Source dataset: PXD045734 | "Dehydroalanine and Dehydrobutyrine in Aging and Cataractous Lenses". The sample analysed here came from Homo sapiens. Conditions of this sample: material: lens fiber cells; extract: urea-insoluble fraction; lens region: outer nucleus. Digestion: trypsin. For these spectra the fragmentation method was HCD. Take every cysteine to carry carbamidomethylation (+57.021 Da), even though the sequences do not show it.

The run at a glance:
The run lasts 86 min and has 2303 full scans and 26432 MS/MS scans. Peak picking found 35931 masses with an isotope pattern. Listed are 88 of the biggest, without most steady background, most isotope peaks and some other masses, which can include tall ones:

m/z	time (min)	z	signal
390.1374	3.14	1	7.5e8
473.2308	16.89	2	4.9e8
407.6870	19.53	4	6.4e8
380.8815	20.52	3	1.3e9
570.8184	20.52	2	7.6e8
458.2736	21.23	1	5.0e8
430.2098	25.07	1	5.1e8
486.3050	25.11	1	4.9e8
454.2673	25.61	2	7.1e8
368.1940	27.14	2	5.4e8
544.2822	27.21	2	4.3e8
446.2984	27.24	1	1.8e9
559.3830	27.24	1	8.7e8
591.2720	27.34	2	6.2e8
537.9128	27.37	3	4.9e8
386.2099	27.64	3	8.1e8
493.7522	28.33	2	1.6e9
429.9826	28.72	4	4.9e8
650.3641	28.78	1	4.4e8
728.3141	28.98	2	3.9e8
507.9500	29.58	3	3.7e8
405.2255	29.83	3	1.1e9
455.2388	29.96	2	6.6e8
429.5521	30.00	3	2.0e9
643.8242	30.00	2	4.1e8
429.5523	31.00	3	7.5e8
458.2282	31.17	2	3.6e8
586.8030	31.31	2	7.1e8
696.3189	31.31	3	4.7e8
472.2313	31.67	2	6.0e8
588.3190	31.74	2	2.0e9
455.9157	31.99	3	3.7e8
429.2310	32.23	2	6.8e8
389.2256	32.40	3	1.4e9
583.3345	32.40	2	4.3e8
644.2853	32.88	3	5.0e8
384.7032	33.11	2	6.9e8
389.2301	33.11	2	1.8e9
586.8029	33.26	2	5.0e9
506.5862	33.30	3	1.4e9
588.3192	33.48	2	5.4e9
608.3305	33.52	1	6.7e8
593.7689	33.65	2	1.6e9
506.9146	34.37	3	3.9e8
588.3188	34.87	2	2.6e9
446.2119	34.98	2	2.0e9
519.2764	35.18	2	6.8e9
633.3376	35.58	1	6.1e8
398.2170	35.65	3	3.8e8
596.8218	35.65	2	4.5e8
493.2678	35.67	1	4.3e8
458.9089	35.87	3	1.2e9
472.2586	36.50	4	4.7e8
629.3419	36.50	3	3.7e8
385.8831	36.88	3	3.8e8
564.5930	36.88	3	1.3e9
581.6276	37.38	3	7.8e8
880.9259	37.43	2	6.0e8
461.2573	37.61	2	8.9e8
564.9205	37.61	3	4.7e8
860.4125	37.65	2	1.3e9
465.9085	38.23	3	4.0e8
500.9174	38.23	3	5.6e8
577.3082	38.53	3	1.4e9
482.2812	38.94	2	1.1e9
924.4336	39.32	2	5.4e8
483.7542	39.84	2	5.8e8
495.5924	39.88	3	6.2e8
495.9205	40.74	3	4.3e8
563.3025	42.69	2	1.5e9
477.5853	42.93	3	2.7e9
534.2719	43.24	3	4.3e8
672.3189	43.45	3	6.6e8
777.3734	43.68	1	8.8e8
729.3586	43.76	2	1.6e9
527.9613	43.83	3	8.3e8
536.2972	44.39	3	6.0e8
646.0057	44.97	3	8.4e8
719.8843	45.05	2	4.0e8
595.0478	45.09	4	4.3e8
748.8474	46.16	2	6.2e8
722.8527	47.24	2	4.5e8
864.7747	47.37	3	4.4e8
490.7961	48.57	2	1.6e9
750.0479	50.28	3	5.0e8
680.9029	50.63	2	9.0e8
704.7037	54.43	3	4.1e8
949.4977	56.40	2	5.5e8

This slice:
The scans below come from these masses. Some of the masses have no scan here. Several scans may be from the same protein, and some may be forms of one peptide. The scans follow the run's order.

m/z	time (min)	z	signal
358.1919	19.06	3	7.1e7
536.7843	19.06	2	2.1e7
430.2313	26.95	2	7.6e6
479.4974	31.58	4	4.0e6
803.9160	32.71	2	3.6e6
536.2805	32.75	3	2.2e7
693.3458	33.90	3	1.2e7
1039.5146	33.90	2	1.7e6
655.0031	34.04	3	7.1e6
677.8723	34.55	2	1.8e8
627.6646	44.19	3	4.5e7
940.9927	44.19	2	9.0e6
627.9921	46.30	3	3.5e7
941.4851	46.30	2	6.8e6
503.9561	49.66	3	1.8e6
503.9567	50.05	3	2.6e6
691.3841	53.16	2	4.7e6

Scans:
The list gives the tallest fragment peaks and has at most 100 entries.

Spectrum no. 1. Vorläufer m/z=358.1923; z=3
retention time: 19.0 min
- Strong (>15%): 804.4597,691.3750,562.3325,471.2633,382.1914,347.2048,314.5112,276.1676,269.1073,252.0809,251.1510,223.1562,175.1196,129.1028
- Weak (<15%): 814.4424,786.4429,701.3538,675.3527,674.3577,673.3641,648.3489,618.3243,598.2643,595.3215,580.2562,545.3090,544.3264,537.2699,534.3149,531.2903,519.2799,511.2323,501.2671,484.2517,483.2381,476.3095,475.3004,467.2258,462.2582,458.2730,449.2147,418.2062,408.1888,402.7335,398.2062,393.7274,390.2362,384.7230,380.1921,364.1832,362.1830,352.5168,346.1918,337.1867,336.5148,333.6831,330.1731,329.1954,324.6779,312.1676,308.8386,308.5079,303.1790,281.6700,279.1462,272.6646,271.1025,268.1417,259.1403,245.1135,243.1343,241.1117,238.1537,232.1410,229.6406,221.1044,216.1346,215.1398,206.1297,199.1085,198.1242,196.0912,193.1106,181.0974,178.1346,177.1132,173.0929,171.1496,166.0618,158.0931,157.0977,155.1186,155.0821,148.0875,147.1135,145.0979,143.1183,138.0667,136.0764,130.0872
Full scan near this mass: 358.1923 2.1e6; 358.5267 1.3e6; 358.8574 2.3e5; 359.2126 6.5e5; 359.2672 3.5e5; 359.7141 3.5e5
Proposed peptides:
- MHLESKATR: 99%
Protein: Phakinin (BFSP2, Q13515)
Identified fragments:
AT-CO internal	145.10
AT-H2O internal	155.08
y1-NH3	158.09
AT internal	173.09
y1	175.12
SK-H2O internal	198.12
LE-CO internal	215.14
SK internal	216.13
HL-CO internal	223.16
y4-NH3++	229.64
y4++	238.15
a2	241.11
LE internal	243.13
HL internal	251.15
y2-NH3	259.14
b2	269.11
y5-H2O++	272.66
y2	276.17
y5++	281.67
y8+++	314.51
y3-H2O	329.20
y6-H2O++	337.19
y6++	346.19
y3	347.20
prec-NH3+++	352.52
HLE-H2O internal	362.18
b3-H2O	364.18
HLE internal	380.19
b3	382.19
y7-H2O++	393.73
y7++	402.73
y4-NH3	458.27
y8-H2O++	462.26
HLES internal	467.23
y8++	471.26
y4	475.30
a4	483.24
b4	511.23
y5-H2O	544.33
y5-NH3	545.31
y5	562.33
b5-H2O	580.26
b5	598.26
y6-H2O	673.36
y6	691.38
y7-H2O	786.44
y7	804.46

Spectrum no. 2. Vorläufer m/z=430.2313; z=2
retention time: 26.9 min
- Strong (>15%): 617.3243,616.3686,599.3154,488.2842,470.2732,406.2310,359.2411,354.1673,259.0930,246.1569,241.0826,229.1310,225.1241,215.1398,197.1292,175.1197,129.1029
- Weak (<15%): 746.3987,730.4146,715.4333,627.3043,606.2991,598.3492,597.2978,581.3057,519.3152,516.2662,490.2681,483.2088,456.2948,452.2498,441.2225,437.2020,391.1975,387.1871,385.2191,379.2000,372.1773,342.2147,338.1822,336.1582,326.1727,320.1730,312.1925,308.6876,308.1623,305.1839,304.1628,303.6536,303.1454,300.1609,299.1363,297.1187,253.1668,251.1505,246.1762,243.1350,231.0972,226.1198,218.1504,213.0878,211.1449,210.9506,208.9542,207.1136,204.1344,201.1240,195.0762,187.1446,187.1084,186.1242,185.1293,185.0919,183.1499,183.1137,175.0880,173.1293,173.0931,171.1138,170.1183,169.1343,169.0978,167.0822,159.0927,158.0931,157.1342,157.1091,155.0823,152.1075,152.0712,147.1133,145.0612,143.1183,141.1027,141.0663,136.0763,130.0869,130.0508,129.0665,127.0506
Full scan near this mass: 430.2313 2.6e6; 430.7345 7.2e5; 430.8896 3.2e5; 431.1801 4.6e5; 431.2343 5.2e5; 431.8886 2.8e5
Proposed peptides:
- ELEEIAR: 95%
- ELEEALR: 5%
More than one sequence is compatible with the scan.
Protein: NADH-cytochrome b5 reductase 2 (CYB5R2, Q6BCY4) (or a close relative)
Identified fragments, taking the likeliest candidate:
y1-H2O	157.11
IA-CO internal	157.13
y1-NH3	158.09
y1	175.12
IA internal	185.13
a2	215.14
b2-H2O	225.12
y2-NH3	229.13
EE-CO internal	231.10
EE-H2O internal	241.08
b2	243.14
y2	246.16
EE internal	259.09
y5-H2O++	300.16
y3-NH3	342.21
b3-H2O	354.17
y3	359.24
b3	372.18
y4-H2O	470.27
b4-H2O	483.21
y4	488.28
y5-H2O	599.32
y5	617.32
y6	730.41

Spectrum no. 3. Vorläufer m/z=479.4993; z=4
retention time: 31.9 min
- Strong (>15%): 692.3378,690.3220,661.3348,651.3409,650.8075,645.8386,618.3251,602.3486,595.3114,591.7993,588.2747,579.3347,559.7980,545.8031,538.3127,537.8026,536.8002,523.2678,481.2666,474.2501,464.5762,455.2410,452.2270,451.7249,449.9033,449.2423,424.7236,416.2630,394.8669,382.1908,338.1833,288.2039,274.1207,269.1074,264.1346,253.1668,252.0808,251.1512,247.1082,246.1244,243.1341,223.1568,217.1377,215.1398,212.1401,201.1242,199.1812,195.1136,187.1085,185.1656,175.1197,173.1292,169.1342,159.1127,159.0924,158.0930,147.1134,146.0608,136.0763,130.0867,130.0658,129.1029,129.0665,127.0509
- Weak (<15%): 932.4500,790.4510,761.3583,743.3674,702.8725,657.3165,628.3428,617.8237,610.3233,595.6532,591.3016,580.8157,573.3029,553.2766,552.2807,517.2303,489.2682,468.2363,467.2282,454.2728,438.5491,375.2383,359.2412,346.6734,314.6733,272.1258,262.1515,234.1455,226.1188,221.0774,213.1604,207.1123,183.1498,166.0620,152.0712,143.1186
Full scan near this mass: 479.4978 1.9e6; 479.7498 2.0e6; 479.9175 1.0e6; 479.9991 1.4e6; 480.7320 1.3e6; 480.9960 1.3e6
Compared with scan 1, this peptide measures about 842.41 Da heavier. Recurring here: that scan's b2, b3 and y1. Moved by the same mass, divided by the ion's charge: that scan's y5++ to 702.87 (y13++ here).
Proposed peptides:
- MHLESKATRSGN[Deamidated]WGALR: 95%
Protein: Phakinin (BFSP2, Q13515)
Identified fragments:
y1-NH3	158.09
imm W	159.09
y1	175.12
b2	269.11
y2	288.20
y3	359.24
b3	382.19
y4	416.26
b12+++	438.55
HLES internal	467.23
y11++	595.31
y5	602.35
b12++	657.32
y13++	702.87

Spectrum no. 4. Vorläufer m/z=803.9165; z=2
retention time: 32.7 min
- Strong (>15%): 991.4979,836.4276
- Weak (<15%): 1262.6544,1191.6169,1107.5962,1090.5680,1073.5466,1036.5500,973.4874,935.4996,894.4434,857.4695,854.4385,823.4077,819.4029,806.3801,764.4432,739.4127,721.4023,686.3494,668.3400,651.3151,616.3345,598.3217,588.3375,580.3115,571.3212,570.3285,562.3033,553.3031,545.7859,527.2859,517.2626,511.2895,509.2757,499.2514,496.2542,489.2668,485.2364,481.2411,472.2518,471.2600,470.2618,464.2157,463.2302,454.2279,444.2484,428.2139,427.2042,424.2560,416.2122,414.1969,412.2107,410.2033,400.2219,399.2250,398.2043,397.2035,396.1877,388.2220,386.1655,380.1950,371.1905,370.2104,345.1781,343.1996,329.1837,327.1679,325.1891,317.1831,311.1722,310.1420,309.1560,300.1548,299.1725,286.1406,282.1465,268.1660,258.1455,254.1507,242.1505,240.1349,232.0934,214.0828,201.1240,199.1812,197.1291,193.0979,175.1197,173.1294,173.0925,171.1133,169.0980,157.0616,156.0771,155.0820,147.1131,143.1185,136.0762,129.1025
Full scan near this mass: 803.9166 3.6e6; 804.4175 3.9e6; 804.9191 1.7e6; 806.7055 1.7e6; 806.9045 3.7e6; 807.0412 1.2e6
Proposed peptides:
- SSGLATVPAPGLERDH: 99%
Protein: Phakinin (BFSP2, Q13515)
Identified fragments:
GL-CO internal	143.12
PG internal	155.08
y1	156.08
b2-H2O	157.06
PA internal	169.10
GL internal	171.11
AT internal	173.09
TV-CO internal	173.13
VP internal	197.13
TV internal	201.12
b3-H2O	214.08
b3	232.09
SGL-H2O internal	240.13
GLA internal	242.15
SGL internal	258.15
VPA internal	268.17
GLE-H2O internal	282.15
GLE internal	300.15
a4	317.18
b4-H2O	327.17
SGLA internal	329.18
GLAT internal	343.20
b4	345.18
a5	388.22
b5-H2O	398.20
b5	416.21
y3	427.20
a6	489.27
y9++	496.25
b6-H2O	499.25
b6	517.26
y10++	545.79
a7	588.34
b7-H2O	598.32
b7	616.33
y5-H2O	651.32
PGLERD internal	668.34
y7-NH3	806.38
y7	823.41
y8	894.44
y9-H2O	973.49
y9	991.50
y10-NH3	1073.55
y10	1090.57
y11	1191.62
y12	1262.65

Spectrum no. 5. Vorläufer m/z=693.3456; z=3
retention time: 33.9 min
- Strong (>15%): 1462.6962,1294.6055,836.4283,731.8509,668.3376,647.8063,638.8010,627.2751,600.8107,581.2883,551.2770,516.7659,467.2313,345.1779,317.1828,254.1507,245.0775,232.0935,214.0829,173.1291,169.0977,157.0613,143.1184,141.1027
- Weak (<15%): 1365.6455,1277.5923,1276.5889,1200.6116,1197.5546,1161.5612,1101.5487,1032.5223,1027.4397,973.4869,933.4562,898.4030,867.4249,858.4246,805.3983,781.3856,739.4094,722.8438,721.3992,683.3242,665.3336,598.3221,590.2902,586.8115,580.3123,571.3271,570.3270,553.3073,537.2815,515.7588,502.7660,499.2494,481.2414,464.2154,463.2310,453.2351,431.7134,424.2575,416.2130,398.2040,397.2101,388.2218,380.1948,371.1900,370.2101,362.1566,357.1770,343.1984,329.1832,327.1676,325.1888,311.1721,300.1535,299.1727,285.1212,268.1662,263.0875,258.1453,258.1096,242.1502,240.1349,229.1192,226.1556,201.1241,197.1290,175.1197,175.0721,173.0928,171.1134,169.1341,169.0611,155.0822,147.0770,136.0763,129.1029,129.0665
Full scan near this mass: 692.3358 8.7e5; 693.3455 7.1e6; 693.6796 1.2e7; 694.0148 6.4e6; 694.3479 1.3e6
Compared with scan 4, the neutral mass is about 471.20 Da heavier. Shared peaks include that scan's b3, b4 and b5. Shifted by that mass: that scan's y1 to 627.28 (y6 here), y3 to 898.40 (y8 here), y7 to 1294.61 (y12 here), y8 to 1365.65 (y13 here), y9 to 1462.70 (y14 here).
Proposed peptides:
- SSGLATVPAPGLERDHGAVED: 99%
Protein: Phakinin (BFSP2, Q13515)
Identified fragments:
GA internal	129.07
PA-CO internal	141.10
GL-CO internal	143.12
a2	147.08
PG internal	155.08
b2-H2O	157.06
PA internal	169.10
VP-CO internal	169.13
GL internal	171.11
AT internal	173.09
TV-CO internal	173.13
b2	175.07
VP internal	197.13
TV internal	201.12
b3-H2O	214.08
VE internal	229.12
b3	232.09
SGL-H2O internal	240.13
GLA internal	242.15
y2-H2O	245.08
SGL internal	258.15
y2	263.09
VPA internal	268.17
GLE internal	300.15
a4	317.18
b4-H2O	327.17
SGLA internal	329.18
GLAT internal	343.20
b4	345.18
GAVE internal	357.18
y3	362.16
a5	388.22
PGLE internal	397.21
b5-H2O	398.20
b5	416.21
b6-H2O	499.25
PGLER internal	553.31
b7-H2O	598.32
y6	627.28
y12-H2O++	638.80
y12++	647.81
PGLERD internal	668.34
y13++	683.32
y14-H2O++	722.84
y14++	731.85
y15++	781.39
y17-H2O++	858.42
y17++	867.42
y8	898.40
y9	1027.44
y11	1197.55
y12-H2O	1276.59
y12-H2O M+1	1277.59
y12	1294.61
y13	1365.65
y14	1462.70

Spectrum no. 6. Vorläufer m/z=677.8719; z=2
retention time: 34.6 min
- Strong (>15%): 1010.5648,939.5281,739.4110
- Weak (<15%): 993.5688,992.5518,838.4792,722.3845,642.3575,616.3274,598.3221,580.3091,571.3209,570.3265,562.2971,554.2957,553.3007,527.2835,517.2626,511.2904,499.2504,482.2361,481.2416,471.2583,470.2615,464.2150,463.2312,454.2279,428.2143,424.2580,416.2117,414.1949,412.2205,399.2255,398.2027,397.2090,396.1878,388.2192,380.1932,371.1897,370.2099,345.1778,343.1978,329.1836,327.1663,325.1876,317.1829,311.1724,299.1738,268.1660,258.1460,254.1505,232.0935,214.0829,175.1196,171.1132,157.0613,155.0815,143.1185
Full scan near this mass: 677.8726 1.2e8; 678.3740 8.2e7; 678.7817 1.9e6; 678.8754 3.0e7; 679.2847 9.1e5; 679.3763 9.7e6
Relative to scan 4, the neutral mass is about 252.09 Da lighter. The peaks in common include scan 4's b3, b4, b5, b6 and b7. Shifted by that mass, divided by the ion's charge: scan 4's y3 to 175.12 (y1 here), y7 to 571.32 (y5 here), y8 to 642.36 (y6 here), y9 to 739.41 (y7 here), y9++ to 370.21 (y7++ here).
Proposed peptides:
- SSGLATVPAPGLER: 99%
Protein: Phakinin (BFSP2, Q13515)
Identified fragments:
GL-CO internal	143.12
PG internal	155.08
b2-H2O	157.06
GL internal	171.11
y1	175.12
b3-H2O	214.08
b3	232.09
SGL internal	258.15
VPA internal	268.17
a4	317.18
b4-H2O	327.17
SGLA internal	329.18
GLAT internal	343.20
b4	345.18
y7++	370.21
a5	388.22
PGLE internal	397.21
b5-H2O	398.20
b5	416.21
b6-H2O	499.25
b6	517.26
y5-NH3	554.30
y5	571.32
b7-H2O	598.32
b7	616.33
y6	642.36
y7-NH3	722.38
y7	739.41
y8	838.48
y9	939.53
y10-H2O	992.55
y10	1010.56

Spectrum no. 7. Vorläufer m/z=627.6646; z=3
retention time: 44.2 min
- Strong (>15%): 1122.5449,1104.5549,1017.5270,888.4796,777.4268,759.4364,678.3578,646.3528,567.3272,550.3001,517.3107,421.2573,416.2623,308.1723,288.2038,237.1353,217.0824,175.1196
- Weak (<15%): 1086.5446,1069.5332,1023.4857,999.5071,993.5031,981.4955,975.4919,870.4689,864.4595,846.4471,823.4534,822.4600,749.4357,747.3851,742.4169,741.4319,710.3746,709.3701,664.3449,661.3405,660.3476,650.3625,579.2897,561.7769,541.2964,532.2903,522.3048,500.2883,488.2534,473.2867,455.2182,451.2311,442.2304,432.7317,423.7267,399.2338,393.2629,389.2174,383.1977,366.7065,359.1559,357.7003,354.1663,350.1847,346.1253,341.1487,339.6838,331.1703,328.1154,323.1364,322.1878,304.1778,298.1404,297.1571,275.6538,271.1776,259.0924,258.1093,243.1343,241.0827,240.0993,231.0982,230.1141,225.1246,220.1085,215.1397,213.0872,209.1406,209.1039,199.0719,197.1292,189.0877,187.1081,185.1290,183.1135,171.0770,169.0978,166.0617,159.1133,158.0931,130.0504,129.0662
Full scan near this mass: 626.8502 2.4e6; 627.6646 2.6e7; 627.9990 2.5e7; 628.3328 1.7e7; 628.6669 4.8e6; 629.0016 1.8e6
Proposed peptides:
- VHALEQVSQ[Deamidated]ELETQLR: 99%
Protein: Phakinin (BFSP2, Q13515)
Identified fragments:
y1-NH3	158.09
VS-CO internal	159.11
VS-H2O internal	169.10
y1	175.12
AL internal	185.13
VS internal	187.11
SQ[Deamidated]-CO internal	189.09
SQ[Deamidated]-H2O internal	199.07
HA internal	209.10
a2	209.14
ET-H2O internal	213.09
LE-CO internal	215.14
SQ[Deamidated] internal	217.08
LE-H2O internal	225.12
TQ internal	230.11
ET internal	231.10
b2	237.14
EQ-H2O internal	240.10
Q[Deamidated]E-H2O internal	241.08
LE internal	243.13
EQ internal	258.11
Q[Deamidated]E internal	259.09
y2-NH3	271.18
b5++	275.65
y2	288.20
b3	308.17
HAL internal	322.19
SQ[Deamidated]E-H2O internal	328.12
b6-NH3++	331.17
b6++	339.68
ETQ-H2O internal	341.15
SQ[Deamidated]E internal	346.13
ETQ internal	359.16
b7++	389.22
a4	393.26
y3-NH3	399.23
y3	416.26
b4	421.26
b8-H2O++	423.73
b8++	432.73
ALEQ internal	442.23
HALE internal	451.23
b9-H2O++	488.25
y4-NH3	500.29
y4	517.31
a5	522.30
b5-H2O	532.29
b5	550.30
b10++	561.78
y5	646.35
a6	650.36
b6-H2O	660.35
b6	678.36
y6-H2O	741.43
y6-NH3	742.42
a7	749.44
y6	759.44
b7	777.43
b8-H2O	846.45
b8	864.46
y7-H2O	870.47
y7	888.48
b9-H2O	975.49
b9	993.50
y8-H2O	999.51
y8	1017.53
y9-H2O	1086.54
y9	1104.55
b10	1122.54

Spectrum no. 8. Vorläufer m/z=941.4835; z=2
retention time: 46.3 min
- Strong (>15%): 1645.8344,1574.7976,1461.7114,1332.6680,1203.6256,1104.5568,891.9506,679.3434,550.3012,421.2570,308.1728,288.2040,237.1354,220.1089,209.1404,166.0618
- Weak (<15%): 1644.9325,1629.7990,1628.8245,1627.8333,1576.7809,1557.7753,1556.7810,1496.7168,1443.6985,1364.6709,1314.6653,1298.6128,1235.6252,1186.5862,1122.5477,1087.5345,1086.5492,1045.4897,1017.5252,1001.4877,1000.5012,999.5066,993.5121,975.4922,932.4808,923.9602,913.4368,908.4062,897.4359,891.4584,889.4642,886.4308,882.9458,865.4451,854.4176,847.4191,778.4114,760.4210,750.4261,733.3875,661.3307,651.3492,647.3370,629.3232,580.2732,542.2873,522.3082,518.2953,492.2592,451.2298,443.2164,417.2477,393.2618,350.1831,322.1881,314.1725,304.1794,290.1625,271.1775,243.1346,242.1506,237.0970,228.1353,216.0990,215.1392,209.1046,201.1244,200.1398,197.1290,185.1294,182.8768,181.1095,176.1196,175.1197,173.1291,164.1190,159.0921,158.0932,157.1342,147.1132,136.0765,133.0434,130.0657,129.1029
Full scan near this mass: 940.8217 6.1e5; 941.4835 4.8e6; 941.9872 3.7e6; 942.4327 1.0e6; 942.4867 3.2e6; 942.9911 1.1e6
Relative to scan 7, this peptide measures about 0.98 Da heavier. Shared peaks include scan 7's b4, b5, b9, b10, y1, y2, y8 and y9. Shifted by that mass: scan 7's b6 to 679.34, b7 to 778.41, b8 to 865.45, y3 to 417.25, y4 to 518.30.
Proposed peptides:
- VHALEQ[Deamidated]VSQELETQ[Deamidated]LR: 99%
Protein: Phakinin (BFSP2, Q13515)
Identified fragments:
AL-CO internal	157.13
y1-NH3	158.09
y1	175.12
HA-CO internal	181.11
AL internal	185.13
HA internal	209.10
a2	209.14
LE-CO internal	215.14
SQ internal	216.10
b2	237.14
LE internal	243.13
y2-NH3	271.18
y2	288.20
b3-H2O	290.16
b3	308.17
ALE internal	314.17
HAL internal	322.19
a4	393.26
y3	417.25
b4	421.26
ALEQ[Deamidated] internal	443.22
HALE internal	451.23
y4	518.30
a5	522.31
b5	550.30
y5-H2O	629.32
y5	647.34
a6	651.35
b6-H2O	661.33
b6	679.34
y6	760.42
b7	778.41
b8	865.45
y15-H2O++	882.95
y7	889.46
y15++	891.95
prec-H2O++	932.48
b9-H2O	975.49
b9	993.51
y8-H2O	999.51
y8-NH3	1000.50
y8	1017.53
y9-H2O	1086.55
y9-NH3	1087.53
y9	1104.56
b10	1122.55
y10	1203.63
b11	1235.63
y11-H2O	1314.67
y11	1332.67
b12	1364.67
y12-H2O	1443.70
y12	1461.71
y13-H2O	1556.78
y13-NH3	1557.78
y13	1574.80
y14-H2O	1627.83
y14-H2O M+1	1628.82
y14	1645.83

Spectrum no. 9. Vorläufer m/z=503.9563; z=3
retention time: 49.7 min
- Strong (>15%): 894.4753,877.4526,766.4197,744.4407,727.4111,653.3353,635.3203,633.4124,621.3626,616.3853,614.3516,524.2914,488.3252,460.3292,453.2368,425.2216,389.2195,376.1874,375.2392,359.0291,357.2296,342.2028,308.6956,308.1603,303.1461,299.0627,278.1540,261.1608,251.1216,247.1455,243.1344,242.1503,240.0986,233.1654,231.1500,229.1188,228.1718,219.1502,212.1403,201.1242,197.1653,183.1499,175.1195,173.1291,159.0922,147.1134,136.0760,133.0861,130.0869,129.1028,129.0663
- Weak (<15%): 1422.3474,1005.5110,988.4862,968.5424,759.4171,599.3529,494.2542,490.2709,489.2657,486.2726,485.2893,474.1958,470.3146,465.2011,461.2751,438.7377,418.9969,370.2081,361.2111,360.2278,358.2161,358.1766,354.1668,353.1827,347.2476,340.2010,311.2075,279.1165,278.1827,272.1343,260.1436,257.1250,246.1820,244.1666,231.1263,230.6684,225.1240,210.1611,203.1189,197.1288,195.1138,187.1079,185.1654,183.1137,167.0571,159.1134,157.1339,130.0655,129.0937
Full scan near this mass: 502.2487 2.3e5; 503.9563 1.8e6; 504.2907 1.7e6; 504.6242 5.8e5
Proposed peptides:
- KVFLQQLEVFMK: 99%
Protein: Betaine--homocysteine S-methyltransferase 1 (BHMT, Q93088)
Identified fragments:
y1-H2O	129.10
y1-NH3	130.09
y1	147.11
EV-CO internal	201.12
b2-H2O	210.16
VF-CO internal	219.15
LE-H2O internal	225.12
b2	228.17
EV internal	229.12
FL-CO internal	233.17
LQ internal	242.15
LE internal	243.13
VF internal	247.15
FM-CO internal	251.12
QQ internal	257.13
y2-H2O	260.14
FL internal	261.16
y2	278.15
FM internal	279.12
b5++	308.70
LEV internal	342.20
a3	347.25
b3-H2O	357.23
EVF-H2O internal	358.18
b3-NH3	358.22
VFL internal	360.23
LQQ internal	370.21
b3	375.24
EVF internal	376.19
FLQ internal	389.22
y3	425.22
y7-H2O++	438.74
a4	460.33
b4-H2O	470.31
b4	488.33
y4	524.29
b5-NH3	599.35
b5	616.39
y5-H2O	635.32
y5	653.34
b6-NH3	727.41
b6	744.44
y6	766.42
y7-NH3	877.45
y7	894.48
y8-NH3	1005.51

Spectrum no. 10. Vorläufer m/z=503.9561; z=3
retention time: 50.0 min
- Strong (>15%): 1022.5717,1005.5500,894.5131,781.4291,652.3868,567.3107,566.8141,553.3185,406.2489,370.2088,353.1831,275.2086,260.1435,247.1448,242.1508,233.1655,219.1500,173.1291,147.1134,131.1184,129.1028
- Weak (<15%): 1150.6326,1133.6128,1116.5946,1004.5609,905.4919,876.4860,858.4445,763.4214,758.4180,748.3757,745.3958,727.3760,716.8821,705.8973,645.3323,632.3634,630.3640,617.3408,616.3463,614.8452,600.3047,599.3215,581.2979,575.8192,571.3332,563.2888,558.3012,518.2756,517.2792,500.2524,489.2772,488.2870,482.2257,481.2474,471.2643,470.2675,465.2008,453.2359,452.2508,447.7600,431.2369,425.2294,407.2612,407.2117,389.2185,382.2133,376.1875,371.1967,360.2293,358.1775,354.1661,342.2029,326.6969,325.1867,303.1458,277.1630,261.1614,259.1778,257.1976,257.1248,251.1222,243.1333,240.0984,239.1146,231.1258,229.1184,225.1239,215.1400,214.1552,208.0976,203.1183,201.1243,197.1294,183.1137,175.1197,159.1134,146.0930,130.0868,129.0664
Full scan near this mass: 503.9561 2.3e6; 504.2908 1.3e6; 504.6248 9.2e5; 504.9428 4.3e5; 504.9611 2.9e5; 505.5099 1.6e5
Proposed peptides:
- VFLQQLEVFMKK: 99%
Protein: Betaine--homocysteine S-methyltransferase 1 (BHMT, Q93088)
Identified fragments:
y1-H2O	129.10
y1-NH3	130.09
y1	147.11
EV-CO internal	201.12
LQ-CO internal	214.16
LE-CO internal	215.14
a2	219.15
LE-H2O internal	225.12
EV internal	229.12
FL-CO internal	233.17
LQ internal	242.15
LE internal	243.13
b2	247.14
QQ internal	257.12
y2-H2O	257.20
MK internal	260.14
FL internal	261.16
y2	275.21
y4++	277.16
y5++	326.70
LEV internal	342.20
EVF-H2O internal	358.18
b3	360.23
LQQ internal	370.21
EVF internal	376.19
y6-H2O++	382.21
y3-NH3	389.22
y3	406.25
FMK internal	407.21
y7++	447.76
b4-NH3	471.26
b4	488.29
FLQQ internal	517.28
y4	553.32
y9-H2O++	566.81
y9-NH3++	567.31
y9++	575.82
b5-NH3	599.32
b5	616.35
y10++	632.36
y5	652.39
y11++	705.90
y6-H2O	763.42
y6	781.43
y7	894.51
y8-H2O	1004.56
y8-NH3	1005.55
y8	1022.57
y9-NH3	1133.61
y9	1150.63

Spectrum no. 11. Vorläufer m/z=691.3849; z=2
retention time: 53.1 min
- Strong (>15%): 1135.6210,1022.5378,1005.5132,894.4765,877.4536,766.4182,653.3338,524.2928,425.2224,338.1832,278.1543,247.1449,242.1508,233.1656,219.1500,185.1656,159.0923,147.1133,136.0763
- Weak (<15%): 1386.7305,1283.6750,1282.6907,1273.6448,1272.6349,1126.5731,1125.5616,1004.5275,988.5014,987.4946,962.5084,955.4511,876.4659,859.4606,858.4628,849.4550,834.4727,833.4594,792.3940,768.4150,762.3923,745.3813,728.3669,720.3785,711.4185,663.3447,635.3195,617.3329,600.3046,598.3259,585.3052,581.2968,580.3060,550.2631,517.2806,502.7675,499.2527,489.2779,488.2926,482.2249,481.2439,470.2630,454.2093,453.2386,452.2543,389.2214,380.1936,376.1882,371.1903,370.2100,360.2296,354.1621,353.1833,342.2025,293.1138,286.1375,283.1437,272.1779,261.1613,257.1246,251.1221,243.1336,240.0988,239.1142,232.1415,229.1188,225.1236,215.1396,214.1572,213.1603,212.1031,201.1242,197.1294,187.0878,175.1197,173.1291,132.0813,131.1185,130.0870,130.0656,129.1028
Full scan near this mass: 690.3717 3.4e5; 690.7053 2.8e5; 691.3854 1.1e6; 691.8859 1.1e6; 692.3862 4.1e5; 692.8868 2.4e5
Compared with scan 10, the neutral mass is about 128.09 Da lighter. The peaks in common include scan 10's b2, b3, b4 and y1. Shifted by that mass: that scan's y3 to 278.15 (y2 here), y4 to 425.22 (y3 here), y5 to 524.29 (y4 here), y6 to 653.33 (y5 here), y7 to 766.42 (y6 here).
Proposed peptides:
- VFLQQLEVFMK: 99%
Protein: Betaine--homocysteine S-methyltransferase 1 (BHMT, Q93088)
Identified fragments:
y1-H2O	129.10
y1-NH3	130.09
y1	147.11
EV-CO internal	201.12
LQ-CO internal	214.16
LE-CO internal	215.14
a2	219.15
LE-H2O internal	225.12
EV internal	229.12
FL-CO internal	233.17
LQ internal	242.15
LE internal	243.13
b2	247.14
QQ internal	257.12
FL internal	261.16
y2	278.15
LEV internal	342.20
b3	360.23
LQQ internal	370.21
EVF internal	376.19
FLQ internal	389.22
y3	425.22
QLEV internal	470.26
b4	488.29
QQLE internal	499.25
y8-H2O++	502.77
FLQQ internal	517.28
y4	524.29
y5-H2O	635.32
y5	653.33
b6-H2O	711.42
y6	766.42
y7-H2O	876.47
y7-NH3	877.45
y7	894.48
y8-H2O	1004.53
y8-NH3	1005.51
y8	1022.54
y9	1135.62
y10	1282.69

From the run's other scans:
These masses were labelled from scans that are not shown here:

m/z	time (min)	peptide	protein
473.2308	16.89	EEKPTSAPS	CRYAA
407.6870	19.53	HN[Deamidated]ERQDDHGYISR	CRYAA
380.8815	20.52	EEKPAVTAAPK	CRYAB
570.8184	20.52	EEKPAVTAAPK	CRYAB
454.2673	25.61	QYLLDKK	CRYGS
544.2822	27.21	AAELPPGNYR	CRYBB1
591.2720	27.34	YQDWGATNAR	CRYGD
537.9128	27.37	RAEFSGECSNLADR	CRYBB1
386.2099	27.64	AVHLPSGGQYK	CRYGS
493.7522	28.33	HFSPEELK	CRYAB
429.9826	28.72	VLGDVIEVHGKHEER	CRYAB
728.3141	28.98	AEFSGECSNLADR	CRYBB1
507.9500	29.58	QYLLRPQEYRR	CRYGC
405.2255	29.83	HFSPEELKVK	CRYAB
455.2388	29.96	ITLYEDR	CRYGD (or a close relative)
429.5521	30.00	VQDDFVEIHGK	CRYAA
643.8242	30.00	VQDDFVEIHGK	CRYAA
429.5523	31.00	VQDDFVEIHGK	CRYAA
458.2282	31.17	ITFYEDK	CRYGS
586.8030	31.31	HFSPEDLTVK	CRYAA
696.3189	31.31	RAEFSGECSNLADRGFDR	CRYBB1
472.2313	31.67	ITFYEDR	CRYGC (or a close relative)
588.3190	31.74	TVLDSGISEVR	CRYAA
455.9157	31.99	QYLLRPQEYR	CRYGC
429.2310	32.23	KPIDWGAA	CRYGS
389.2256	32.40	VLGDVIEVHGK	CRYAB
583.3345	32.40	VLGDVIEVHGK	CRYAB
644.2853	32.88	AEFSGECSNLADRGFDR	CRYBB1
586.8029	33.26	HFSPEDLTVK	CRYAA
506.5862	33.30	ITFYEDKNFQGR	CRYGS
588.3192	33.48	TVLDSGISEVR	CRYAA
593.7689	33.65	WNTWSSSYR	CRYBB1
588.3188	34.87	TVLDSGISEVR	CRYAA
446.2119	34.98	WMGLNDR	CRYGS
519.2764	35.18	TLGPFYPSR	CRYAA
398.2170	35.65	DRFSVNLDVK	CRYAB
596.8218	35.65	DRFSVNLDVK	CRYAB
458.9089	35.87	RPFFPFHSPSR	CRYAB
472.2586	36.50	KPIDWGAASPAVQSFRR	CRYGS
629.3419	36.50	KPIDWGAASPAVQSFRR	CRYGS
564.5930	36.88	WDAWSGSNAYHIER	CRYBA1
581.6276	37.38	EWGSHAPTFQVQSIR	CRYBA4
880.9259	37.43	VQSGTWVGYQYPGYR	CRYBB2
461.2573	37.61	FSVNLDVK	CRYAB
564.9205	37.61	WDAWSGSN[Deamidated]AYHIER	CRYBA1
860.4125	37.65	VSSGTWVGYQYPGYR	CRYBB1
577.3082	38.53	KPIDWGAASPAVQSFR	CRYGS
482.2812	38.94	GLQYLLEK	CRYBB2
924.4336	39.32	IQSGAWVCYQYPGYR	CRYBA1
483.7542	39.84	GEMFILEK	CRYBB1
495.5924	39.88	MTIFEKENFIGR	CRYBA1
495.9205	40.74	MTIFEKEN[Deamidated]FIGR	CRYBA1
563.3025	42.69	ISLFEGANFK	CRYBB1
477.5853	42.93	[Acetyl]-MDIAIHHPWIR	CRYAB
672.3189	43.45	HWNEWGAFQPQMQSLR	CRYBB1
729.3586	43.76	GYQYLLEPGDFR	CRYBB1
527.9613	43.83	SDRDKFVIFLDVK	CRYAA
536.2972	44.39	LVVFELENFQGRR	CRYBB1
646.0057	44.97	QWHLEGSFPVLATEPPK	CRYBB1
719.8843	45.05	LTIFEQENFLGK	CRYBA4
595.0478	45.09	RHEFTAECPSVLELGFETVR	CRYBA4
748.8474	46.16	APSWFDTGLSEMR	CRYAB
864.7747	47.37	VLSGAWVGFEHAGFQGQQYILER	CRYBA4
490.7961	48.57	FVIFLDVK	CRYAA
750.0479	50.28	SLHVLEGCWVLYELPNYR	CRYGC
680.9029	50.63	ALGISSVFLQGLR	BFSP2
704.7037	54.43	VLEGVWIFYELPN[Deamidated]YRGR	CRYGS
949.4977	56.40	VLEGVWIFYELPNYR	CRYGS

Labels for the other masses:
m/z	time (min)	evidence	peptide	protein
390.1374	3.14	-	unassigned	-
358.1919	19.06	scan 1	MHLESKATR	BFSP2
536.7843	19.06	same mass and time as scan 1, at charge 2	MHLESKATR	BFSP2
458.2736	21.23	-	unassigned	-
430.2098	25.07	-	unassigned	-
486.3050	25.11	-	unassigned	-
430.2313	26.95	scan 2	ELEEIAR	CYB5R2 (or a close relative)
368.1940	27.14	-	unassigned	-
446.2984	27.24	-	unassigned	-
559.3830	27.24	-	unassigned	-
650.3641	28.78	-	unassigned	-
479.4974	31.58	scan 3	MHLESKATRSGN[Deamidated]WGALR	BFSP2
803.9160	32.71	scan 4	SSGLATVPAPGLERDH	BFSP2
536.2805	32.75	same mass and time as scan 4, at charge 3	SSGLATVPAPGLERDH	BFSP2
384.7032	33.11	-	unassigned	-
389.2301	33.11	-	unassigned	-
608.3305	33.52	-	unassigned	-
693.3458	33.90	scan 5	SSGLATVPAPGLERDHGAVED	BFSP2
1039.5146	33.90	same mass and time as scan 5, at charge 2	SSGLATVPAPGLERDHGAVED	BFSP2
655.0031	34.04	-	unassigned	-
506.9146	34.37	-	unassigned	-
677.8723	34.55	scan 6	SSGLATVPAPGLER	BFSP2
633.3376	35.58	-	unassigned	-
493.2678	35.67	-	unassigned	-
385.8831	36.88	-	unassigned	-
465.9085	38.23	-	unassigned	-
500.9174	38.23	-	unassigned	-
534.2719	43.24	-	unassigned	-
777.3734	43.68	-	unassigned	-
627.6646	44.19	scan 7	VHALEQVSQ[Deamidated]ELETQLR	BFSP2
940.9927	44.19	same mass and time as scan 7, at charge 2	VHALEQVSQ[Deamidated]ELETQLR	BFSP2
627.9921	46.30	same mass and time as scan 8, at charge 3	VHALEQ[Deamidated]VSQELETQ[Deamidated]LR	BFSP2
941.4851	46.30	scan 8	VHALEQ[Deamidated]VSQELETQ[Deamidated]LR	BFSP2
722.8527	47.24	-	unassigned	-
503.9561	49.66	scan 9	KVFLQQLEVFMK	BHMT
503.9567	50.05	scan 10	VFLQQLEVFMKK	BHMT
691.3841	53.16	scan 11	VFLQQLEVFMK	BHMT

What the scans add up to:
- Scans 1, 3, 4, 5, 6, 7 and 8: 6 peptides of Phakinin (BFSP2, Q13515). These scans cover residues 90-110 and 122-154 of its 415 residues.
- Scans 9, 10 and 11: 3 peptides of Betaine--homocysteine S-methyltransferase 1 (BHMT, Q93088). These scans cover residues 139-151 of its 406 residues.